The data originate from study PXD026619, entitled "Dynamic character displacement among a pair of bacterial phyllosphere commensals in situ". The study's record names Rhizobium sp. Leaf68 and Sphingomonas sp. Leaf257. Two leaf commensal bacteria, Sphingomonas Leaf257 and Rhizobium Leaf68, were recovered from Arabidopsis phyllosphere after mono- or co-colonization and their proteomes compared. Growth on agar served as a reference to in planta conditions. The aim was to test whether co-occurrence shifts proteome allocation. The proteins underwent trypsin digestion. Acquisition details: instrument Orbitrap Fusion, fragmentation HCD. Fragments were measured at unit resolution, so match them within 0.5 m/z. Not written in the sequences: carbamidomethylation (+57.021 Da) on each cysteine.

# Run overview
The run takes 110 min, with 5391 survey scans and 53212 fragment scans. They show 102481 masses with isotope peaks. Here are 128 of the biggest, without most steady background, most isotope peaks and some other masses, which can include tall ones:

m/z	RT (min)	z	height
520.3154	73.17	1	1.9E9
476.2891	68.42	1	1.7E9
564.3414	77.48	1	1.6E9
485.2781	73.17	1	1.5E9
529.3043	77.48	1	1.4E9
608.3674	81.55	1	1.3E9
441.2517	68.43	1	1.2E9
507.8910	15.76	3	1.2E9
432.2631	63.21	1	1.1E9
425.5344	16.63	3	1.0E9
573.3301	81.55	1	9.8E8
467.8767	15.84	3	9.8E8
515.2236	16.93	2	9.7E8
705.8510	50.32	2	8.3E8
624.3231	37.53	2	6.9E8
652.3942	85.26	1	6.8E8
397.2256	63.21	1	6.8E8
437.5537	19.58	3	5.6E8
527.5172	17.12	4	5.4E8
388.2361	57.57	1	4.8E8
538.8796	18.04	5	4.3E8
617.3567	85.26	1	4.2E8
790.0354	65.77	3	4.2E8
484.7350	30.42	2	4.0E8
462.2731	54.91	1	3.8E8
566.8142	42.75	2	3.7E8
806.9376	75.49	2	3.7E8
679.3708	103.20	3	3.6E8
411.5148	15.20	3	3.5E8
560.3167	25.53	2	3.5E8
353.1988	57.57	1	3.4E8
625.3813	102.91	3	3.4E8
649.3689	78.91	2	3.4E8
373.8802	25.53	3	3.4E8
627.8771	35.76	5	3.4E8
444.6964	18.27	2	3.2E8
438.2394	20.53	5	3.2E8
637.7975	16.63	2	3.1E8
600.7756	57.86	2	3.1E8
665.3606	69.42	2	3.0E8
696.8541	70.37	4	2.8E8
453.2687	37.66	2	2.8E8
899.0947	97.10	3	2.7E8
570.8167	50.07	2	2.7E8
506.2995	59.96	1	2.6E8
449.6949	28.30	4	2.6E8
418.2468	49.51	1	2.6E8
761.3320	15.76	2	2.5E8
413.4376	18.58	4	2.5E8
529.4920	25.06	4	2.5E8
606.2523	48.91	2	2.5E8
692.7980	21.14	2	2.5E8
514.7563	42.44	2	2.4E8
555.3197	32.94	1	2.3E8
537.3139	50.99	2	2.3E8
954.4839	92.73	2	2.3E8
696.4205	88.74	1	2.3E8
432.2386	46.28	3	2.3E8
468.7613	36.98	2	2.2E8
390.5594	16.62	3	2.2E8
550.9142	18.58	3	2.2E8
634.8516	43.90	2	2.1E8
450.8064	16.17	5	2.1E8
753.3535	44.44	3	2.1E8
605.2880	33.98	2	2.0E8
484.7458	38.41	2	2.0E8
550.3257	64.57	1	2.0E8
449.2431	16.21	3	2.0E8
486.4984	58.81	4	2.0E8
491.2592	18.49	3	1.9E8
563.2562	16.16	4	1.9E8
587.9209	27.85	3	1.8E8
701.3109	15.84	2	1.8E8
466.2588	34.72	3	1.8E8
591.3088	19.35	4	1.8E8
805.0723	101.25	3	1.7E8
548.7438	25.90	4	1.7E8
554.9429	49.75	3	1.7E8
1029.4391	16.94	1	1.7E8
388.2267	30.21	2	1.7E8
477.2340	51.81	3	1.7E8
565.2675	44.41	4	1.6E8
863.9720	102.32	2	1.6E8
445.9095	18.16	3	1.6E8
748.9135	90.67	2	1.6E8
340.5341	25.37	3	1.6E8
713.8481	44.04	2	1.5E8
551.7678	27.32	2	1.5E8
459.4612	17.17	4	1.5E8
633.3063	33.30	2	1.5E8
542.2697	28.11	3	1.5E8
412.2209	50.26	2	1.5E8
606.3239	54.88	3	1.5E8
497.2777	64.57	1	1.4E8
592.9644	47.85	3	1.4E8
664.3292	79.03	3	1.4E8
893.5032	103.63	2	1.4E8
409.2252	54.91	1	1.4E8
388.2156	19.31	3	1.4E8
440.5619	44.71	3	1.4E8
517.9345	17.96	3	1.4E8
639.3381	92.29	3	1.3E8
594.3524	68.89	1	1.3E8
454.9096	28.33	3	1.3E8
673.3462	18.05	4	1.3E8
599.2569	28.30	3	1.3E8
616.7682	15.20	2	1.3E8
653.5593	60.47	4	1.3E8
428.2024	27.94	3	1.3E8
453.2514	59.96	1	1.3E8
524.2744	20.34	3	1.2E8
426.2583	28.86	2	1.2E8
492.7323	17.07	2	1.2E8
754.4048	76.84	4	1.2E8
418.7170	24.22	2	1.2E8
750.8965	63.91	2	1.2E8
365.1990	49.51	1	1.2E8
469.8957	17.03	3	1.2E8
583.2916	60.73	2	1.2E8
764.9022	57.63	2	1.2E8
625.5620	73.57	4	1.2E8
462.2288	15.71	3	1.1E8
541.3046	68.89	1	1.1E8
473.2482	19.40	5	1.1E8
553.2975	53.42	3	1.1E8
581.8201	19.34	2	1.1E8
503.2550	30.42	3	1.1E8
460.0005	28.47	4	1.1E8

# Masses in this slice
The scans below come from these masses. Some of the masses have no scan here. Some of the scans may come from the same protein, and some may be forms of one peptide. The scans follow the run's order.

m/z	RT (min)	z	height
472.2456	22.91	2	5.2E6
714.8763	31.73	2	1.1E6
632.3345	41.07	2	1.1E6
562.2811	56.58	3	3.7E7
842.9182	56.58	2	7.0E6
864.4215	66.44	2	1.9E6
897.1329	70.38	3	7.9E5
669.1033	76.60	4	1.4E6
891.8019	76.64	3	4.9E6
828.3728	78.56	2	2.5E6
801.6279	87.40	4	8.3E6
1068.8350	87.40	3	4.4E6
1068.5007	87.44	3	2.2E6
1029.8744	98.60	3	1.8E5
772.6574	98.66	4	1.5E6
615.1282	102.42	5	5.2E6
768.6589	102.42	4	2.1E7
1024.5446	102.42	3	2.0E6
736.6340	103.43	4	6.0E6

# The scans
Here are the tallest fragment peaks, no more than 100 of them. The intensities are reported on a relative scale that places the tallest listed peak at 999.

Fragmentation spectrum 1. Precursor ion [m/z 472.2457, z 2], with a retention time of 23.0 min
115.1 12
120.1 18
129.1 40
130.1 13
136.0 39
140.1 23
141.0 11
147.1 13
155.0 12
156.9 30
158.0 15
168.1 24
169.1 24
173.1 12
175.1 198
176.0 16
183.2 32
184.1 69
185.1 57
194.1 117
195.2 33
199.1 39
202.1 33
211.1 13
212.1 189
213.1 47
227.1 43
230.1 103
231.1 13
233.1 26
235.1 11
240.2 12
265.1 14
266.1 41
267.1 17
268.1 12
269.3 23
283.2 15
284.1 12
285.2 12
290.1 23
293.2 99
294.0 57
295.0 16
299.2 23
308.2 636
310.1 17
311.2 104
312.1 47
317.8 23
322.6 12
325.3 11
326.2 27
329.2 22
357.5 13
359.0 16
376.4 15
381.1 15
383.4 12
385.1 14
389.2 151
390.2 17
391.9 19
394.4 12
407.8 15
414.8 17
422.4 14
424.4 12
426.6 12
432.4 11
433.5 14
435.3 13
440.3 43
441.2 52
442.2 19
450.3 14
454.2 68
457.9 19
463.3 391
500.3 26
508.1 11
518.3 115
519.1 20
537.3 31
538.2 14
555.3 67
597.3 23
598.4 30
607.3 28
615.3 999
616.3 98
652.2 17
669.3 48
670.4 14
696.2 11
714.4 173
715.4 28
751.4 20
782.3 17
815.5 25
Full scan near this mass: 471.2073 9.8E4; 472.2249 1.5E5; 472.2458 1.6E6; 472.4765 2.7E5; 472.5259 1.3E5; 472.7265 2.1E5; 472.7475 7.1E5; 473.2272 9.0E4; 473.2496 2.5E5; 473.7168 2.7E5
Best match: QTVPEVDR
Confidence in the match: 0.99
Other contenders: none
Protein: MCE family protein (HKX05_15955, A0A7Y7URV7, Sphingomonas sanguinis)
Fragment ions:
615.3 y5
308.2 y5(2+)
463.3 prec-H2O(2+)
175.1 y1
212.1 b2-H2O
714.4 y6
389.2 y3
518.3 y4
311.2 b3-H2O
230.1 b2
616.3 y5+i
555.3 b5
202.1 a2
537.3 b5-H2O
598.4 y5-NH3
715.4 y6+i
500.3 y4-H2O
815.5 y7
597.3 y5-H2O
290.1 y2
329.2 b3
751.4 b7-H2O
519.1 y4+i
390.2 y3+i
538.2 b5-H2O+i

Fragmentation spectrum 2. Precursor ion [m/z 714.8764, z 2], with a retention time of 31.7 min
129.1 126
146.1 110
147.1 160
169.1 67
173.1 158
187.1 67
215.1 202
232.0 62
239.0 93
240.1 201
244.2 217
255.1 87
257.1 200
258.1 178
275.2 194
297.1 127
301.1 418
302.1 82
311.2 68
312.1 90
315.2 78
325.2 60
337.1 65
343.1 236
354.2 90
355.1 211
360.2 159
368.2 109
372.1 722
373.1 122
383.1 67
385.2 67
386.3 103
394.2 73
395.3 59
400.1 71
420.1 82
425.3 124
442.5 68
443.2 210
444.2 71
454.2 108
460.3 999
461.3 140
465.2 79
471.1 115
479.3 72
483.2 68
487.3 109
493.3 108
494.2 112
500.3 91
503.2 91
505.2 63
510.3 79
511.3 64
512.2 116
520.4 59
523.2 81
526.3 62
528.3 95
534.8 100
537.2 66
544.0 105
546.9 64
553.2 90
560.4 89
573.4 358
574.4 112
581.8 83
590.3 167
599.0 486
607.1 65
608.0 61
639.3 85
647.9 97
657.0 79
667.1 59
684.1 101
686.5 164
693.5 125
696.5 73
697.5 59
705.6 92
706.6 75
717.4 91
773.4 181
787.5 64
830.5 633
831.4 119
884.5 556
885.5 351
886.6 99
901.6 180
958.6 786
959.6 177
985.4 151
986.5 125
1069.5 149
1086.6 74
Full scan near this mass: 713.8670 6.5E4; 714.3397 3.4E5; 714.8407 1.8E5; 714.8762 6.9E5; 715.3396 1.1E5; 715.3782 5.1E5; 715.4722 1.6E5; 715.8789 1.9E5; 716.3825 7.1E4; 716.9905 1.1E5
Best match: VDQQGAGSLIGQQK
Confidence in the match: 0.99
Other contenders: none
Protein: MCE family protein (HKX05_15955, A0A7Y7URV7, Sphingomonas sanguinis)
Fragment ions:
460.3 y4
958.6 y10
830.5 y8
884.5 y9-NH3
599.0 y12-H2O(2+)
573.4 y5
885.5 y9-NH3+i
343.1 b3
443.2 a4 or y4-NH3
215.1 b2
257.1 y2-H2O
275.2 y2
773.4 y7
901.6 y9
959.6 y10+i
686.5 y6
147.1 y1
1069.5 y11-NH3
461.3 y4+i
129.1 y1-H2O
831.4 y8+i
574.4 y5+i
454.2 b4-NH3
544.0 y11(2+)
528.3 b5
500.3 a5
639.3 b7-NH3
510.3 b5-H2O
315.2 a3
1086.6 y11
385.2 y3-H2O
187.1 a2
325.2 b3-H2O

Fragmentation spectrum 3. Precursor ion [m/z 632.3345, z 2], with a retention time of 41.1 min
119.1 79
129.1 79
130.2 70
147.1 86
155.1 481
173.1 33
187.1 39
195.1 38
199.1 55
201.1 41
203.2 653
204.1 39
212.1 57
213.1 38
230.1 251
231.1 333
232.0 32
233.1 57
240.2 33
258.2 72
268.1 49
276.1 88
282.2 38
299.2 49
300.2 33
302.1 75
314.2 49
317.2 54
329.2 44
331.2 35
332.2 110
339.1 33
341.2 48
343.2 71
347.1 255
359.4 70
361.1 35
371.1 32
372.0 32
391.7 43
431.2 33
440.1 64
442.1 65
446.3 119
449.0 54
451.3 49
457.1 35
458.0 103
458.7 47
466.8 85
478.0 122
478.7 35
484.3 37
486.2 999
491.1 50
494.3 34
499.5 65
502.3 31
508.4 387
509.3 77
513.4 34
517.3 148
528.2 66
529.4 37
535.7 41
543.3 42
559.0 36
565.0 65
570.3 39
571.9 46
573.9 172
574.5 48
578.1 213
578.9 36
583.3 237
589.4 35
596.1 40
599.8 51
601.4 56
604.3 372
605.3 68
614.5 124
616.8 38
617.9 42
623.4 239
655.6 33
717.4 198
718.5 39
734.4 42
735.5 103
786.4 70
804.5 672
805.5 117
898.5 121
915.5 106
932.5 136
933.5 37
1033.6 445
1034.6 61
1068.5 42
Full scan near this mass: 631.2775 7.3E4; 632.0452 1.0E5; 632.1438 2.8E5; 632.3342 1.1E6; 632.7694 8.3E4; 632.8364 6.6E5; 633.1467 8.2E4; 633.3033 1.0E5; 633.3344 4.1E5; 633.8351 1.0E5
Best match: VMTQSLSAVAEK
Confidence in the match: 0.99
Other contenders: none
Protein: MCE family protein (HKX05_15955, A0A7Y7URV7, Sphingomonas sanguinis)
Fragment ions:
804.5 y8
203.2 a2
1033.6 y10
508.4 y10-H2O(2+)
604.3 y6
231.1 b2
347.1 y3
623.4 prec-H2O(2+)
717.4 y7
573.9 y11-H2O(2+)
517.3 y5
932.5 y9
446.3 y4
805.5 y8+i
332.2 b3
915.5 y9-NH3
458.0 y9-H2O(2+)
276.1 y2
147.1 y1
466.8 y9(2+)
129.1 y1-H2O
258.2 y2-H2O
786.4 y8-H2O
605.3 y6+i
442.1 b4-H2O
1034.6 y10+i
314.2 b3-H2O
329.2 y3-H2O
718.5 y7+i
933.5 y9+i

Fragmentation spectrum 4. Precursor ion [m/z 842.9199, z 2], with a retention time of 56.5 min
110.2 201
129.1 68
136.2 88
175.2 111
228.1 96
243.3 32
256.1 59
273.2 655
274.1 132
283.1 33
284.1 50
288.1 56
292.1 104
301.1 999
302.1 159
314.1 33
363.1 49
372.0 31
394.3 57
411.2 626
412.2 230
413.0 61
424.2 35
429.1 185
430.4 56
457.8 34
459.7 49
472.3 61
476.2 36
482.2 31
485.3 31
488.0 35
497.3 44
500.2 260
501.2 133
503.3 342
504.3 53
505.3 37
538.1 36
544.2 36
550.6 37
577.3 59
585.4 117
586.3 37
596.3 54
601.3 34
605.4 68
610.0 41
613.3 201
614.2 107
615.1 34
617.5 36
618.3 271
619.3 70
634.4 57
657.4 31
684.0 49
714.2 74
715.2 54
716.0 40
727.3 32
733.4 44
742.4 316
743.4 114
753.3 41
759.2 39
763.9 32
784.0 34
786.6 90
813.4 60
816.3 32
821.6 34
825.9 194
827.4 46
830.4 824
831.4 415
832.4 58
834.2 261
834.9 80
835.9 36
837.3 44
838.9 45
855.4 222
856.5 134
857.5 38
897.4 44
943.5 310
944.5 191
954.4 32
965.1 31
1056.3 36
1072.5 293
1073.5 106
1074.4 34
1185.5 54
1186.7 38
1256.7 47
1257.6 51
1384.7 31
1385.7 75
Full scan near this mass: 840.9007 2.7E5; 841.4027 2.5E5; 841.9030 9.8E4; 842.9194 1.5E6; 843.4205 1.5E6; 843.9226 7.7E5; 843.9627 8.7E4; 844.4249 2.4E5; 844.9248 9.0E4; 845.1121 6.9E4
Best match: HYQALEIPDDNTLR
Confidence in the match: 0.99
Other contenders: none
Protein: Deoxyhypusine synthase-like protein (HKX05_01245, A0A147J7C0, Sphingomonas sanguinis)
Fragment ions:
301.1 b2
830.4 y7
273.2 a2
411.2 b3-H2O
831.4 y7+i
503.3 y4
742.4 b6
943.5 y8
1072.5 y9
618.3 y5
834.2 prec-H2O(2+)
500.2 b4
855.4 b7
613.3 b5
944.5 y8+i
429.1 b3
856.5 b7+i
585.4 a5
743.4 b6+i
175.2 y1
614.2 b5+i
1073.5 y9+i
136.2 Imm-Y
834.9 prec-NH3(2+)
619.3 y5+i
813.4 y7-NH3
288.1 y2
1185.5 y10
596.3 b5-NH3
504.3 y4+i
1256.7 y11
827.4 a7
733.4 y6
1186.7 y10+i
601.3 y5-NH3
283.1 b2-H2O
1384.7 y12
485.3 y4-H2O
482.2 b4-H2O

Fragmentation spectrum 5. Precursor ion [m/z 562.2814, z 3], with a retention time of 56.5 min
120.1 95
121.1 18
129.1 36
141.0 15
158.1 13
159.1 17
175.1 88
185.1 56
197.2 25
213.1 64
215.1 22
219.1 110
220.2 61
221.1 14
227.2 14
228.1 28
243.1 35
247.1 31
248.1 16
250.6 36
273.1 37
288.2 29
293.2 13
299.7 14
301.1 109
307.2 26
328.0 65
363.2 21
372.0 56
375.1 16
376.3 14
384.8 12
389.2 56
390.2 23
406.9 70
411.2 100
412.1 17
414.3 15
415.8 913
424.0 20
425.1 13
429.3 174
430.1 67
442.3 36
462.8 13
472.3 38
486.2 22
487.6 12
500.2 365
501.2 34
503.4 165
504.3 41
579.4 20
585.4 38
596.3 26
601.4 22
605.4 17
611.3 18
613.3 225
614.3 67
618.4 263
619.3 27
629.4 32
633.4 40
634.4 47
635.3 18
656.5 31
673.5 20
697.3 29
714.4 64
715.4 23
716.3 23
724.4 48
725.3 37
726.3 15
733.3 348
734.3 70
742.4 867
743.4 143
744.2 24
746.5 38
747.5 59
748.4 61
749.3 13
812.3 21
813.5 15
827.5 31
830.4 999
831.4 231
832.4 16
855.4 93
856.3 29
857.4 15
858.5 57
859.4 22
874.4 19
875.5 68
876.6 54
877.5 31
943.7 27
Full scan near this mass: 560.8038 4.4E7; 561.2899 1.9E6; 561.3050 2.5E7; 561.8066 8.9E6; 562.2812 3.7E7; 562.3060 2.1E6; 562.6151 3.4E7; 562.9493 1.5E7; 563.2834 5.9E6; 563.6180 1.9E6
The same neutral mass as scan 4, at another charge and at about the same time. Recurring here: scan 4's b6, b7, y1, y2, y4, y5, y6 and y7.
Best match: HYQALEIPDDNTLR
Confidence in the match: 0.99
Other contenders: none
Protein: Deoxyhypusine synthase-like protein (HKX05_01245, A0A147J7C0, Sphingomonas sanguinis)
Fragment ions:
830.4 y7
415.8 y7(2+)
742.4 b6
500.2 b4
733.3 y6
618.4 y5
831.4 y7+i
613.3 b5
429.3 b3
503.4 y4
743.4 b6+i
301.1 b2
411.2 b3-H2O
855.4 b7
175.1 y1
734.3 y6+i
614.3 b5+i
430.1 b3+i
389.2 y3
724.4 b6-H2O
504.3 y4+i
501.2 b4+i
288.2 y2
856.3 b7+i
619.3 y5+i
596.3 b5-NH3
412.1 b3-H2O+i

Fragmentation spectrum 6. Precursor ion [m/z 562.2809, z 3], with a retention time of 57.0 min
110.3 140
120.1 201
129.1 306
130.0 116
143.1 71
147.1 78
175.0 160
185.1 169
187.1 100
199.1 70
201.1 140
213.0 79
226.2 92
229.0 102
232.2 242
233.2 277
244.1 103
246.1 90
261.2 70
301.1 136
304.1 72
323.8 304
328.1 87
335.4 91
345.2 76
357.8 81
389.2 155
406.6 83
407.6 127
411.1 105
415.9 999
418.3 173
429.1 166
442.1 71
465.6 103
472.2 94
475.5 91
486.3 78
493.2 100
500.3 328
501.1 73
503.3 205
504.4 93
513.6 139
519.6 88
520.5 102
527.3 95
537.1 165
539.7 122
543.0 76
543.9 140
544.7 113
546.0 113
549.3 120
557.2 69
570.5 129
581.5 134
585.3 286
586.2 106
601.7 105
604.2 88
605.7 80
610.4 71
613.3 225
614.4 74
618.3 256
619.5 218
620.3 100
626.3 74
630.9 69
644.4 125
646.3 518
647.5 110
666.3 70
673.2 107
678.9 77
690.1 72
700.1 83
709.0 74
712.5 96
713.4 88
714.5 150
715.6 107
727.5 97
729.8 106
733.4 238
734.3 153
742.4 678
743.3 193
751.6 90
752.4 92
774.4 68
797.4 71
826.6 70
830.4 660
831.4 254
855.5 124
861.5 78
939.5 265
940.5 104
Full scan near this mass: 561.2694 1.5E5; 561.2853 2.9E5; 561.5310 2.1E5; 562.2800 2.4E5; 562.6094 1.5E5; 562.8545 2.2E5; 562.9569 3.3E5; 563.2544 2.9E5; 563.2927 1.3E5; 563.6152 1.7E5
The same precursor as scan 5 and at about the same time. Shared peaks include scan 5's b7, y1, y3, y4, y5, y6, y7 and y7(2+).
Best match: HYQALEIPDDNTLR
Confidence in the match: 0.99
Other contenders: none
Protein: Deoxyhypusine synthase-like protein (HKX05_01245, A0A147J7C0, Sphingomonas sanguinis)
Fragment ions:
415.9 y7(2+)
742.4 b6
830.4 y7
500.3 b4
618.3 y5
831.4 y7+i
733.4 y6
613.3 b5
503.3 y4
743.3 b6+i
429.1 b3
175.0 y1
389.2 y3
301.1 b2
855.5 b7
472.2 y8(2+) or a4
504.4 y4+i
486.3 y4-NH3
614.4 b5+i
501.1 b4+i
774.4 y13(2+)

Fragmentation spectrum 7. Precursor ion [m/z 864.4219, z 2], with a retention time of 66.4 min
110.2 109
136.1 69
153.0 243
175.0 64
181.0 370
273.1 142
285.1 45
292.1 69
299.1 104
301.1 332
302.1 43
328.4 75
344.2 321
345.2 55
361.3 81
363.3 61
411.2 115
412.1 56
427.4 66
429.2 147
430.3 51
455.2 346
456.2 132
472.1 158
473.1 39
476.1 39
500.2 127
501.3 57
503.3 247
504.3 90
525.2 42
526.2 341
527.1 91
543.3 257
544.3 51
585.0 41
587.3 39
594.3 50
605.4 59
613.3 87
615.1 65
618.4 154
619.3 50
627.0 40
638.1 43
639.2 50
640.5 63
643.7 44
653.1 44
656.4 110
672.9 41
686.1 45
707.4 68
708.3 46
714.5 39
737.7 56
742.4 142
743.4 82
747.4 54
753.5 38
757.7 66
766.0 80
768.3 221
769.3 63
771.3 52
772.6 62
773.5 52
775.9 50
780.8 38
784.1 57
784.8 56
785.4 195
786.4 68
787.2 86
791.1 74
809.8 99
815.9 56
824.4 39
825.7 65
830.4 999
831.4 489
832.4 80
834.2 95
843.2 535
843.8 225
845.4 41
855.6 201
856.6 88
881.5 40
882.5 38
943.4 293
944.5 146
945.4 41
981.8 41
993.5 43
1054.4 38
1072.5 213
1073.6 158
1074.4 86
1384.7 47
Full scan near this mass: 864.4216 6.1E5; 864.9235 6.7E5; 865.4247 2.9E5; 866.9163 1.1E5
Against scan 4, this peptide measures about 43.00 Da heavier. Shared peaks include that scan's y1, y4, y5, y7, y8, y9 and y12. Shifted by that mass: scan 4's b2 to 344.2, b3 to 472.1, b4 to 543.3, b5 to 656.4, b6 to 785.4.
Best match: (carb)-HYQALEIPDDNTLR
Confidence in the match: 0.90
Other contenders: none
Protein: Deoxyhypusine synthase-like protein (HKX05_01245, A0A147J7C0, Sphingomonas sanguinis)
Fragment ions:
830.4 y7
831.4 y7+i
181.0 b1
455.2 b3-NH3
526.2 b4-NH3
344.2 b2
943.4 y8
543.3 b4
503.3 y4
153.0 a1
768.3 b6-NH3
1072.5 y9
855.6 prec-H2O(2+)
785.4 b6
472.1 b3
1073.6 y9+i
618.4 y5
944.5 y8+i
456.2 b3-NH3+i
656.4 b5
110.2 Imm-H
527.1 b4-NH3+i
504.3 y4+i
613.3 b10(2+)
136.1 Imm-Y
786.4 b6+i
175.0 y1
769.3 b6-NH3+i
544.3 b4+i
639.2 b5-NH3
619.3 y5+i
1384.7 y12
525.2 b4-H2O
881.5 b7-NH3
473.1 b3+i

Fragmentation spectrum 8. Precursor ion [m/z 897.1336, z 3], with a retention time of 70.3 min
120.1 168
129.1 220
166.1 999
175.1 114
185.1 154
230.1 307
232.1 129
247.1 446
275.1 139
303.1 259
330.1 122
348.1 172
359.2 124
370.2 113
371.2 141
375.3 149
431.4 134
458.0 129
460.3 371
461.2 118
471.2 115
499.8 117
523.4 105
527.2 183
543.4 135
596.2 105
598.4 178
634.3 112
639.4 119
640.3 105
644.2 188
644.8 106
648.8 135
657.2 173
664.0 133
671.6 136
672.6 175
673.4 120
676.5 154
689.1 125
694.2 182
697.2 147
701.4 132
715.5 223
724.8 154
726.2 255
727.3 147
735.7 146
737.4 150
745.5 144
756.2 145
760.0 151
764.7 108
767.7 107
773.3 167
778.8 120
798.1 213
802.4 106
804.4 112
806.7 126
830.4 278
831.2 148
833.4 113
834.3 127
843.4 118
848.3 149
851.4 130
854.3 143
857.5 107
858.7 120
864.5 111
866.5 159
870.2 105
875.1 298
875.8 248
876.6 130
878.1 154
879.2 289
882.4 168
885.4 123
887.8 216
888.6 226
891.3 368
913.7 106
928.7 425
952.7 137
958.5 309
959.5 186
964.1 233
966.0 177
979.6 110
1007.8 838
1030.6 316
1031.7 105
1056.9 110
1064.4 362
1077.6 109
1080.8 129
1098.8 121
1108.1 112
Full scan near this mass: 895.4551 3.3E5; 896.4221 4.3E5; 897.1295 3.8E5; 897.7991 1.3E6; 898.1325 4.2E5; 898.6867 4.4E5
Against scan 2, the neutral mass is about 1260.64 Da heavier. The peaks in common include that scan's y2, y4, y7, y8 and y10.
Best match: VM(ox)TQSLSAVAEKVDQQGAGSLIGQQK
Confidence in the match: 0.99
Other contenders: none
Protein: MCE family protein (HKX05_15955, A0A7Y7URV7, Sphingomonas sanguinis)
Fragment ions:
1007.8 y20(2+)
247.1 b2
928.7 y18(2+)
460.3 y4
891.3 prec-H2O(3+)
1064.4 y21(2+)
958.5 y10
879.2 y17(2+)
830.4 y8
964.1 y19(2+)
959.5 y10+i
348.1 b3
773.3 y7
866.5 b16(2+)
676.5 b6
275.1 y2
834.3 b8
843.4 y16(2+)
461.2 y4+i
802.4 b15(2+)

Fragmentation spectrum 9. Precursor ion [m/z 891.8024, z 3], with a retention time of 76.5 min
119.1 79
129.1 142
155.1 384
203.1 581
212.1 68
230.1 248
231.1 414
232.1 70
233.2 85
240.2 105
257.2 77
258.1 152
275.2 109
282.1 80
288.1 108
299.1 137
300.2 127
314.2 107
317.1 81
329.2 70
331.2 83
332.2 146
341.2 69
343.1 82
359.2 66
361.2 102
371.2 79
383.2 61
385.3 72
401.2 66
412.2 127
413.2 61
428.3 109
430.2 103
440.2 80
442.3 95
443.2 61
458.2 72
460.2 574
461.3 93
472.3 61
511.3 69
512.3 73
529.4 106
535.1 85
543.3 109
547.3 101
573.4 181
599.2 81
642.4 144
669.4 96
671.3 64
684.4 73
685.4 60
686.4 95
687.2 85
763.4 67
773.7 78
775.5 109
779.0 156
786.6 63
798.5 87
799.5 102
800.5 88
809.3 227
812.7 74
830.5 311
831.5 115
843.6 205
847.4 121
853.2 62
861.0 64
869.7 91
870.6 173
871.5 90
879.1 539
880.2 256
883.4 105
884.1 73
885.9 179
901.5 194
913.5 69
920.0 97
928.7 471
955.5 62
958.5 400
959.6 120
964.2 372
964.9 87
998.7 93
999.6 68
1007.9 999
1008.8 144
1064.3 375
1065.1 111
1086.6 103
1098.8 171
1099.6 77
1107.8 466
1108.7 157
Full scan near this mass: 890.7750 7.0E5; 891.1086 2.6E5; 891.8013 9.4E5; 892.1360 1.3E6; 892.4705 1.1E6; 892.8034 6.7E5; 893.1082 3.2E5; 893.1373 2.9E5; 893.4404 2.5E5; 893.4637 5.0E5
Compared with scan 8, the neutral mass is about 15.99 Da lighter. Recurring here: that scan's y8, y10, y16(2+), y17(2+), y18(2+), y19(2+), y20(2+) and y21(2+). Moved by the same mass: scan 8's b2 to 231.1, b3 to 332.2.
Best match: VMTQSLSAVAEKVDQQGAGSLIGQQK
Confidence in the match: 0.99
Other contenders: none
Protein: MCE family protein (HKX05_15955, A0A7Y7URV7, Sphingomonas sanguinis)
Fragment ions:
1007.9 y20(2+)
203.1 a2
460.2 b4 or y4
879.1 y17(2+)
928.7 y18(2+)
1107.8 y22(2+) or b22(2+)
231.1 b2
958.5 y10
1064.3 y21(2+)
964.2 y19(2+)
830.5 y8
843.6 y16(2+)
901.5 y9
573.4 y5
885.9 prec-H2O(3+)
1098.8 b22-H2O(2+) or y22-H2O(2+)
779.0 y15(2+)
258.1 y2-NH3
332.2 b3
642.4 b6-H2O
129.1 y1-H2O
959.6 y10+i
831.5 y8+i
275.2 y2
314.2 b3-H2O
1086.6 y11
547.3 b5
669.4 y6-NH3
442.3 b4-H2O or y4-H2O
686.4 y6
257.2 y2-H2O
385.3 y3-H2O
913.5 b18-H2O(2+)

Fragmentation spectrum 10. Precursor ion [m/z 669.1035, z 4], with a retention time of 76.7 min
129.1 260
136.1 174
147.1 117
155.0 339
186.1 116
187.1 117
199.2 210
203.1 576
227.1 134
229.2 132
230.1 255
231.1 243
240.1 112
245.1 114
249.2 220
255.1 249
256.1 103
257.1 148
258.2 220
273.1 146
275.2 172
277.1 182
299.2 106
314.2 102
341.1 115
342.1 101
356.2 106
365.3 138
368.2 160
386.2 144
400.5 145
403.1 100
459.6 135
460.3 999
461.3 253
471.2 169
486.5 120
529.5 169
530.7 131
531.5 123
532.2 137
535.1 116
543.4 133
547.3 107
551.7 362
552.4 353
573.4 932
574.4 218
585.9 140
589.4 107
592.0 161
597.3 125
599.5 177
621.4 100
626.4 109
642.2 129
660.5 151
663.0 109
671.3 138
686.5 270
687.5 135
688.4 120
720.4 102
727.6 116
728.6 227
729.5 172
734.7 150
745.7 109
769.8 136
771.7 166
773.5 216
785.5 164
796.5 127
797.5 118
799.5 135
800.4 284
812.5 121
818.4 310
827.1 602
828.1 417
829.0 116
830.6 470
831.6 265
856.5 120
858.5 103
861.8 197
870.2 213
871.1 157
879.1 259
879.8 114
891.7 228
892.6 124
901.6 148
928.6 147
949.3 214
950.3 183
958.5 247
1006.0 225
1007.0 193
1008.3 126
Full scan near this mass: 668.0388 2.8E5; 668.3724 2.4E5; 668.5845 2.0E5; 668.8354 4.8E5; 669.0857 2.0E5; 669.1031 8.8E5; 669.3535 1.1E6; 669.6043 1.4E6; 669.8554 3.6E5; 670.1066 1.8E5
The same neutral mass as scan 9, at another charge and at about the same time. The peaks in common include that scan's y2, y5, y6, y8, y9, y10, y17(2+) and y18(2+).
Best match: VMTQSLSAVAEKVDQQGAGSLIGQQK
Confidence in the match: 0.99
Other contenders: none
Protein: MCE family protein (HKX05_15955, A0A7Y7URV7, Sphingomonas sanguinis)
Fragment ions:
460.3 y4 or b4
573.4 y5
203.1 a2
830.6 y8
818.4 b8
800.4 b8-H2O
686.5 y6
831.6 y8+i
879.1 y17(2+)
958.5 y10
258.2 y2-NH3
574.4 y5+i
773.5 y7
275.2 y2
901.6 y9
928.6 y18(2+)
687.5 y6+i
147.1 y1
547.3 b5
858.5 b16(2+)
314.2 b3-H2O

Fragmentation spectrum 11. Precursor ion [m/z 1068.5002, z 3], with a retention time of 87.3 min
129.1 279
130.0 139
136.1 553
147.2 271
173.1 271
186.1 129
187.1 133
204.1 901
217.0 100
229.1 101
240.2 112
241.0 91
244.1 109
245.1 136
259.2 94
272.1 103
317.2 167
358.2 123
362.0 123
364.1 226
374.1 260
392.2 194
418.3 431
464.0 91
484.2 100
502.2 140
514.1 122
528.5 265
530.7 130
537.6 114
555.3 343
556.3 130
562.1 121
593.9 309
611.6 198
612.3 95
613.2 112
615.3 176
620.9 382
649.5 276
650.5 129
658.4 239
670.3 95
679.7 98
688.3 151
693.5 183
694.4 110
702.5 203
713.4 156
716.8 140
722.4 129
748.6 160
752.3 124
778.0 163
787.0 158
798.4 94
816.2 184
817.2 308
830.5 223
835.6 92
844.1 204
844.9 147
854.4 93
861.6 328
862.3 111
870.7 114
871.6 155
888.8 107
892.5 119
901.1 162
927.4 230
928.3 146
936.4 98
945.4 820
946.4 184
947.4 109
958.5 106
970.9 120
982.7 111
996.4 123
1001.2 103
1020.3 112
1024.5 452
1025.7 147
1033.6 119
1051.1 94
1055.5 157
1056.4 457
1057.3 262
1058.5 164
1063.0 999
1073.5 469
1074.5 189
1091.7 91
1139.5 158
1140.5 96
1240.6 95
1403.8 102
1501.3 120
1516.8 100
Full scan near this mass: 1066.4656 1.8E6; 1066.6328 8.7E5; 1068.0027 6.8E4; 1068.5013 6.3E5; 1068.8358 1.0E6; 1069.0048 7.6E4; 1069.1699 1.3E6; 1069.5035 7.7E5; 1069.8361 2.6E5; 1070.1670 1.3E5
Best match: SLYIDRIYDTYIDEEQLQDCDHTIGK
Confidence in the match: 0.99
Other contenders: none
Protein: Deoxyhypusine synthase-like protein (HKX05_01245, A0A147J7C0, Sphingomonas sanguinis)
Fragment ions:
204.1 y2
945.4 y8
136.1 Imm-Y
1073.5 y9
1056.4 y9-NH3
1024.5 b8
418.3 y4
620.9 b10(2+)
555.3 y5
861.6 b7
593.9 y10(2+)
173.1 a2
147.2 y1
1057.3 y9-NH3+i
927.4 y8-H2O
830.5 y7
702.5 b11(2+)
1074.5 y9+i
946.4 y8+i
317.2 y3
901.1 y15(2+)
1139.5 b9
787.0 y13(2+)
1055.5 y9-H2O
1025.7 b8+i
928.3 y8-H2O+i
187.1 y2-NH3
556.3 y5+i
722.4 y12(2+)
186.1 y2-H2O
982.7 y16(2+)
1403.8 b11
1516.8 b12
1140.5 b9+i
670.3 y6
1240.6 b10

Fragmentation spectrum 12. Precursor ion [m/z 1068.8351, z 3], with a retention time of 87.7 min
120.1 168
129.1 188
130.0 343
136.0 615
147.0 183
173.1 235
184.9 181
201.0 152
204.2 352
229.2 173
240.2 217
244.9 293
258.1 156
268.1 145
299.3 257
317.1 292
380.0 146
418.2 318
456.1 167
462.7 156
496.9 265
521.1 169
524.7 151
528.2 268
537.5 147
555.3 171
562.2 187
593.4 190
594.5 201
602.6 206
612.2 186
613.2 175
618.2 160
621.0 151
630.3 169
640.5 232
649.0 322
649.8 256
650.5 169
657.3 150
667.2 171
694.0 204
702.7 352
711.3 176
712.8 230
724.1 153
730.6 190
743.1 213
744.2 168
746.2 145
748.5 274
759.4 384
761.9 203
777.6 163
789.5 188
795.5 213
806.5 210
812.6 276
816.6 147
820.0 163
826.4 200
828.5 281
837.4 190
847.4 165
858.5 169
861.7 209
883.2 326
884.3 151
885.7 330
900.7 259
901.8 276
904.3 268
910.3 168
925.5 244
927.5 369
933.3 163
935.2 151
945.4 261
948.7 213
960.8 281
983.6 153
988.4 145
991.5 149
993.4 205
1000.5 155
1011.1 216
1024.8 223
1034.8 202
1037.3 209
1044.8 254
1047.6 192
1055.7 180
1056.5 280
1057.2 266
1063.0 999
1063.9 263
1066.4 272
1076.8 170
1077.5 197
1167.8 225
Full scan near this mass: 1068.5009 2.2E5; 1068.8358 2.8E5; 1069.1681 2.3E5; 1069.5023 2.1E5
Best match: SLYIDRIYDTYIDEEQLQDCDHTIGK with an M+1 precursor
Confidence in the match: 0.99
Other contenders: none
Protein: Deoxyhypusine synthase-like protein (HKX05_01245, A0A147J7C0, Sphingomonas sanguinis)
Fragment ions:
136.0 Imm-Y
702.7 b11(2+)
204.2 y2
418.2 y4
317.1 y3
748.5 b6
945.4 y8 or b15(2+)
173.1 a2
129.1 y1-H2O
147.0 y1
555.3 y5
201.0 b2
621.0 b10(2+)
816.6 b13(2+)

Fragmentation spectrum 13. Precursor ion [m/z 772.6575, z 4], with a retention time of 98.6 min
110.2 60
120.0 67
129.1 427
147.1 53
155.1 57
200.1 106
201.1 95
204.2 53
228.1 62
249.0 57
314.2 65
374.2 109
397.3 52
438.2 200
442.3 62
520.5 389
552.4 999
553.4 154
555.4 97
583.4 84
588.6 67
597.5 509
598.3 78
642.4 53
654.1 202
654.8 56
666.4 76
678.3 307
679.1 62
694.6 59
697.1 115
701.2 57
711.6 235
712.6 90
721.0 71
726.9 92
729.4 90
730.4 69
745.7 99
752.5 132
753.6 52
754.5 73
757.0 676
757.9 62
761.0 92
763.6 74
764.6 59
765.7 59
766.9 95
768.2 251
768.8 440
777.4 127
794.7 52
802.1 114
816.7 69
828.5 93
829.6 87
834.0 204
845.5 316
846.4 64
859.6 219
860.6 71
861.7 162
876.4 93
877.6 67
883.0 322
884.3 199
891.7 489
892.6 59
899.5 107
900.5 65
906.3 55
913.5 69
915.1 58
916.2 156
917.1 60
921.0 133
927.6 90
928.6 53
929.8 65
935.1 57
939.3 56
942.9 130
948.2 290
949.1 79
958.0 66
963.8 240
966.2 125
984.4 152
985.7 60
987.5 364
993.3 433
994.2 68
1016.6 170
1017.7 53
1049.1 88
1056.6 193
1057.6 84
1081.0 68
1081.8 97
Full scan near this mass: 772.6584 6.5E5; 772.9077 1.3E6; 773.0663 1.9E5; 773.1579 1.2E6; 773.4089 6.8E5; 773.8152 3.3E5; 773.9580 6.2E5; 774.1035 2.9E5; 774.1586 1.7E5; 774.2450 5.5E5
Best match: KAELLSSVVEHIDITSFDARPIIDSM(ox)GK
Confidence in the match: 0.99
Other contenders: none
Protein: Deoxyhypusine synthase-like protein (HKX05_01245, A0A147J7C0, Sphingomonas sanguinis)
Fragment ions:
552.4 y10(2+)
597.5 b11(2+)
891.7 y16(2+)
993.3 b18(2+)
129.1 y1-H2O
987.5 y27(3+)
883.0 y24(3+)
845.5 y23(3+)
678.3 y18(3+)
948.2 y17(2+)
963.8 y26(3+)
834.0 y15(2+)
654.1 b12(2+)
438.2 y4
884.3 b24(3+)
1056.6 b10
1016.6 y18(2+)
777.4 y14(2+)
899.5 a9
200.1 b2
555.4 b5
828.5 b8
876.4 y8
726.9 y13(2+)
729.4 b7
927.6 b9
1057.6 b10+i
666.4 y6
1081.0 y19(2+)
120.0 Imm-F
442.3 b4
110.2 Imm-H
928.6 b9+i
204.2 y2
147.1 y1
642.4 b6

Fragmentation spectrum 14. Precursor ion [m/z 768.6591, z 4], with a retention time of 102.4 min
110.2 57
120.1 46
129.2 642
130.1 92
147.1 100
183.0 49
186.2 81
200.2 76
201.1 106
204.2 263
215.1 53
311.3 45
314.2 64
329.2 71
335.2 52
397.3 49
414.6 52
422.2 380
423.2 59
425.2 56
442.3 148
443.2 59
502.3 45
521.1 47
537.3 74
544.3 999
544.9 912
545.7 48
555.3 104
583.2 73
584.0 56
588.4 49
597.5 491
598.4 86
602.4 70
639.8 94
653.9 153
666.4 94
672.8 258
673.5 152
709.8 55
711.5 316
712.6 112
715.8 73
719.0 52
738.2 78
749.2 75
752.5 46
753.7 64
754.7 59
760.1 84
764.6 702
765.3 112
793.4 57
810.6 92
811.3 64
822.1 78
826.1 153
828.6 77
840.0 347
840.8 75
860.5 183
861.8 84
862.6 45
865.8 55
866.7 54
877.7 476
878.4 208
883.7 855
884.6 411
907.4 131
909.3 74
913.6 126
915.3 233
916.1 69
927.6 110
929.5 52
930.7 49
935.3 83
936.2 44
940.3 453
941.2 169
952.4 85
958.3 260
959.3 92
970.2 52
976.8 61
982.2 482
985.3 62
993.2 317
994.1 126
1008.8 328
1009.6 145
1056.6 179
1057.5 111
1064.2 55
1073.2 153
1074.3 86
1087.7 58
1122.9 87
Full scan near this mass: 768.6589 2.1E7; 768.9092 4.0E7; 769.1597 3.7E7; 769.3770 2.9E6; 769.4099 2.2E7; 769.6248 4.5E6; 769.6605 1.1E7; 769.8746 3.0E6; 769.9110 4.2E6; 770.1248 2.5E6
Compared with scan 13, this peptide measures about 15.99 Da lighter. Shared peaks include scan 13's b8, b9, b10, b11(2+), b12(2+), b18(2+), y1 and y2. Moved by the same mass, divided by the ion's charge: scan 13's y4 to 422.2, y8 to 860.5, y10(2+) to 544.3, y15(2+) to 826.1, y16(2+) to 883.7.
Best match: KAELLSSVVEHIDITSFDARPIIDSMGK
Confidence in the match: 0.99
Other contenders: none
Protein: Deoxyhypusine synthase-like protein (HKX05_01245, A0A147J7C0, Sphingomonas sanguinis)
Fragment ions:
544.3 y10(2+)
883.7 y16(2+)
129.2 y1-H2O
597.5 b11(2+)
982.2 y27(3+)
877.7 y24(3+)
940.3 y17(2+)
422.2 y4
840.0 y23(3+)
1008.8 y18(2+)
993.2 b18(2+)
711.5 b13(2+) or b7-H2O
204.2 y2
958.3 y26(3+)
672.8 y18(3+)
915.3 y25(3+)
860.5 y8
1056.6 b10
1073.2 y19(2+)
826.1 y15(2+)
653.9 b12(2+)
442.3 b4
1057.5 b10+i
927.6 b9
555.3 b5
147.1 y1
810.6 b8-H2O
1122.9 y20(2+)
861.8 b16(2+)
828.6 b8
200.2 b2
329.2 b3
443.2 b4+i
423.2 y4+i
1087.7 y10
110.2 Imm-H
335.2 y3
120.1 Imm-F
311.3 b3-H2O

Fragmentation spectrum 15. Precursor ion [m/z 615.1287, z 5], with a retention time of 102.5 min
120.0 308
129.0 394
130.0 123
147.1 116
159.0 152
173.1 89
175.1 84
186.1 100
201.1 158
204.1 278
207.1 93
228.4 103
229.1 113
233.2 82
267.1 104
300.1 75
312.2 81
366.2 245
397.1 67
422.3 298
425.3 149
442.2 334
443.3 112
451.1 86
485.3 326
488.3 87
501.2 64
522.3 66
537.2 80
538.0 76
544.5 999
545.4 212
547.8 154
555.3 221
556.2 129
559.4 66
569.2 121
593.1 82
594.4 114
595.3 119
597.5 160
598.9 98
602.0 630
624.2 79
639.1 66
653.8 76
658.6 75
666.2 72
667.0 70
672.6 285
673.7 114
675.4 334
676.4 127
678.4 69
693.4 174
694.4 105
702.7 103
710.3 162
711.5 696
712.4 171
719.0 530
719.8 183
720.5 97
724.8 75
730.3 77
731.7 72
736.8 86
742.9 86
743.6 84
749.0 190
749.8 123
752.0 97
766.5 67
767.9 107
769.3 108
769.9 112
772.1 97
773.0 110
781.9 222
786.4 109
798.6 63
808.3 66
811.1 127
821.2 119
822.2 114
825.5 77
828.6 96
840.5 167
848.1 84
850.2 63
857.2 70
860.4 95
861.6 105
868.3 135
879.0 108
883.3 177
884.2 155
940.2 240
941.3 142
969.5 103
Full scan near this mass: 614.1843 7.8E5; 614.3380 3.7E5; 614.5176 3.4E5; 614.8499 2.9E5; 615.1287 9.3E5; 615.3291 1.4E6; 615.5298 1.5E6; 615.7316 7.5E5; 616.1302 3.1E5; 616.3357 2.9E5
The same neutral mass as scan 14, in a different charge state and at about the same time. Shared peaks include scan 14's b11(2+), b12(2+), y1, y2, y4, y8, y10(2+) and y17(2+).
Best match: KAELLSSVVEHIDITSFDARPIIDSMGK
Confidence in the match: 0.99
Other contenders: none
Protein: Deoxyhypusine synthase-like protein (HKX05_01245, A0A147J7C0, Sphingomonas sanguinis)
Fragment ions:
544.5 y10(2+)
711.5 b13(2+) or b7-H2O
602.0 y11(2+)
719.0 y13(2+)
129.0 y1-H2O
675.4 y12(2+)
442.2 b4
120.0 Imm-F
422.3 y4
204.1 y2
940.2 y17(2+)
555.3 b5
597.5 b11(2+)
147.1 y1
443.3 b4+i
767.9 b14(2+)
186.1 y2-H2O
828.6 b8
860.4 y8
312.2 b3-NH3
537.2 y5
653.8 b12(2+)

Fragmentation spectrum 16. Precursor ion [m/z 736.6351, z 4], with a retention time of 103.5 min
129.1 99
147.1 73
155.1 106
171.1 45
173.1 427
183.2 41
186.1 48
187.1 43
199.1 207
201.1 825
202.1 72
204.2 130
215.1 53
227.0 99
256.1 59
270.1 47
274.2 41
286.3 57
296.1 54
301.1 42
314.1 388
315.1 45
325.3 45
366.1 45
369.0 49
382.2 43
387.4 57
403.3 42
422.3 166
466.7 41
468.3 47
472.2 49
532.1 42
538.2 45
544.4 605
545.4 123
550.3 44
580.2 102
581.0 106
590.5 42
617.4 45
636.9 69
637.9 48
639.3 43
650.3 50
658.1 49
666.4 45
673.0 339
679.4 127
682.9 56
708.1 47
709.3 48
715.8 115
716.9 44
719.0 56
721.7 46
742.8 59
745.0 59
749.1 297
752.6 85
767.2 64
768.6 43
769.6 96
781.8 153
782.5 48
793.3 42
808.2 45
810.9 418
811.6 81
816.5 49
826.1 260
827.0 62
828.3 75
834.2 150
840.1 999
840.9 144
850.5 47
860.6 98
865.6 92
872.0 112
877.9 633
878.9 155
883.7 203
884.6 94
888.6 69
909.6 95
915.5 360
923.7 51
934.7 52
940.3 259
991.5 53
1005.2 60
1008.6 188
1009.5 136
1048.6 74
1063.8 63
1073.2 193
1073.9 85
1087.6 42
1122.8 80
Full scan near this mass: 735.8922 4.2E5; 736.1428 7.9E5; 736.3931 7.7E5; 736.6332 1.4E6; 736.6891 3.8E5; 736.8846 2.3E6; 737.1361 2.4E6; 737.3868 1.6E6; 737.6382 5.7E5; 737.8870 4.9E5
Against scan 15, the neutral mass is about 128.10 Da lighter. The peaks in common include scan 15's y1, y2, y4, y8, y10(2+), y13(2+) and y17(2+). Moved by the same mass: that scan's b4 to 314.1 (b3 here).
Best match: AELLSSVVEHIDITSFDARPIIDSMGK
Confidence in the match: 0.99
Other contenders: none
Protein: Deoxyhypusine synthase-like protein (HKX05_01245, A0A147J7C0, Sphingomonas sanguinis)
Fragment ions:
840.1 y23(3+)
201.1 b2
877.9 y24(3+)
544.4 y10(2+)
173.1 a2
810.9 y22(3+)
314.1 b3
915.5 y25(3+)
673.0 y18(3+)
826.1 y15(2+)
940.3 y17(2+)
883.7 y16(2+)
1073.2 y19(2+)
1008.6 y18(2+)
422.3 y4
204.2 y2
715.8 y19(3+)
129.1 y1-H2O
860.6 y8
769.6 y14(2+)
1122.8 y20(2+)
147.1 y1
286.3 a3
719.0 y13(2+)
650.3 y6
1087.6 y10

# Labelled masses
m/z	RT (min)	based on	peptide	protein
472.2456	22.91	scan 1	QTVPEVDR	MCE family protein (A0A7Y7URV7)
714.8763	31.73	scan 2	VDQQGAGSLIGQQK	MCE family protein (A0A7Y7URV7)
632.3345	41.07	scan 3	VMTQSLSAVAEK	MCE family protein (A0A7Y7URV7)
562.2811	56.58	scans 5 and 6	HYQALEIPDDNTLR	Deoxyhypusine synthase-like protein (A0A147J7C0)
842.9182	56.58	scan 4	HYQALEIPDDNTLR	Deoxyhypusine synthase-like protein (A0A147J7C0)
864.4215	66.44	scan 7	(carb)-HYQALEIPDDNTLR	Deoxyhypusine synthase-like protein (A0A147J7C0)
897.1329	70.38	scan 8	VM(ox)TQSLSAVAEKVDQQGAGSLIGQQK	MCE family protein (A0A7Y7URV7)
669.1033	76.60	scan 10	VMTQSLSAVAEKVDQQGAGSLIGQQK	MCE family protein (A0A7Y7URV7)
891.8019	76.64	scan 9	VMTQSLSAVAEKVDQQGAGSLIGQQK	MCE family protein (A0A7Y7URV7)
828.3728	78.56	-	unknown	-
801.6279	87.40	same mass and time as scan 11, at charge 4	SLYIDRIYDTYIDEEQLQDCDHTIGK	Deoxyhypusine synthase-like protein (A0A147J7C0)
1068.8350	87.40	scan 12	SLYIDRIYDTYIDEEQLQDCDHTIGK with an M+1 precursor	Deoxyhypusine synthase-like protein (A0A147J7C0)
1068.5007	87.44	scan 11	SLYIDRIYDTYIDEEQLQDCDHTIGK	Deoxyhypusine synthase-like protein (A0A147J7C0)
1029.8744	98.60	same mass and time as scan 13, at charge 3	KAELLSSVVEHIDITSFDARPIIDSM(ox)GK	Deoxyhypusine synthase-like protein (A0A147J7C0)
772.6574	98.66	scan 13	KAELLSSVVEHIDITSFDARPIIDSM(ox)GK	Deoxyhypusine synthase-like protein (A0A147J7C0)
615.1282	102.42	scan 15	KAELLSSVVEHIDITSFDARPIIDSMGK	Deoxyhypusine synthase-like protein (A0A147J7C0)
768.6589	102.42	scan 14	KAELLSSVVEHIDITSFDARPIIDSMGK	Deoxyhypusine synthase-like protein (A0A147J7C0)
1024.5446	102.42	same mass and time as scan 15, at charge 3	KAELLSSVVEHIDITSFDARPIIDSMGK	Deoxyhypusine synthase-like protein (A0A147J7C0)
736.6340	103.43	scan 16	AELLSSVVEHIDITSFDARPIIDSMGK	Deoxyhypusine synthase-like protein (A0A147J7C0)

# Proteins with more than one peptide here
- Scans 1, 2, 3, 8, 9 and 10: 4 peptides of MCE family protein (HKX05_15955, A0A7Y7URV7, Sphingomonas sanguinis). These scans cover residues 274-281 and 288-313 of its 320 residues.
- Scans 4, 5, 6, 7, 11, 12, 13, 14, 15 and 16: 4 peptides of Deoxyhypusine synthase-like protein (HKX05_01245, A0A147J7C0, Sphingomonas sanguinis). These scans cover residues 11-38 and 113-152 of its 350 residues.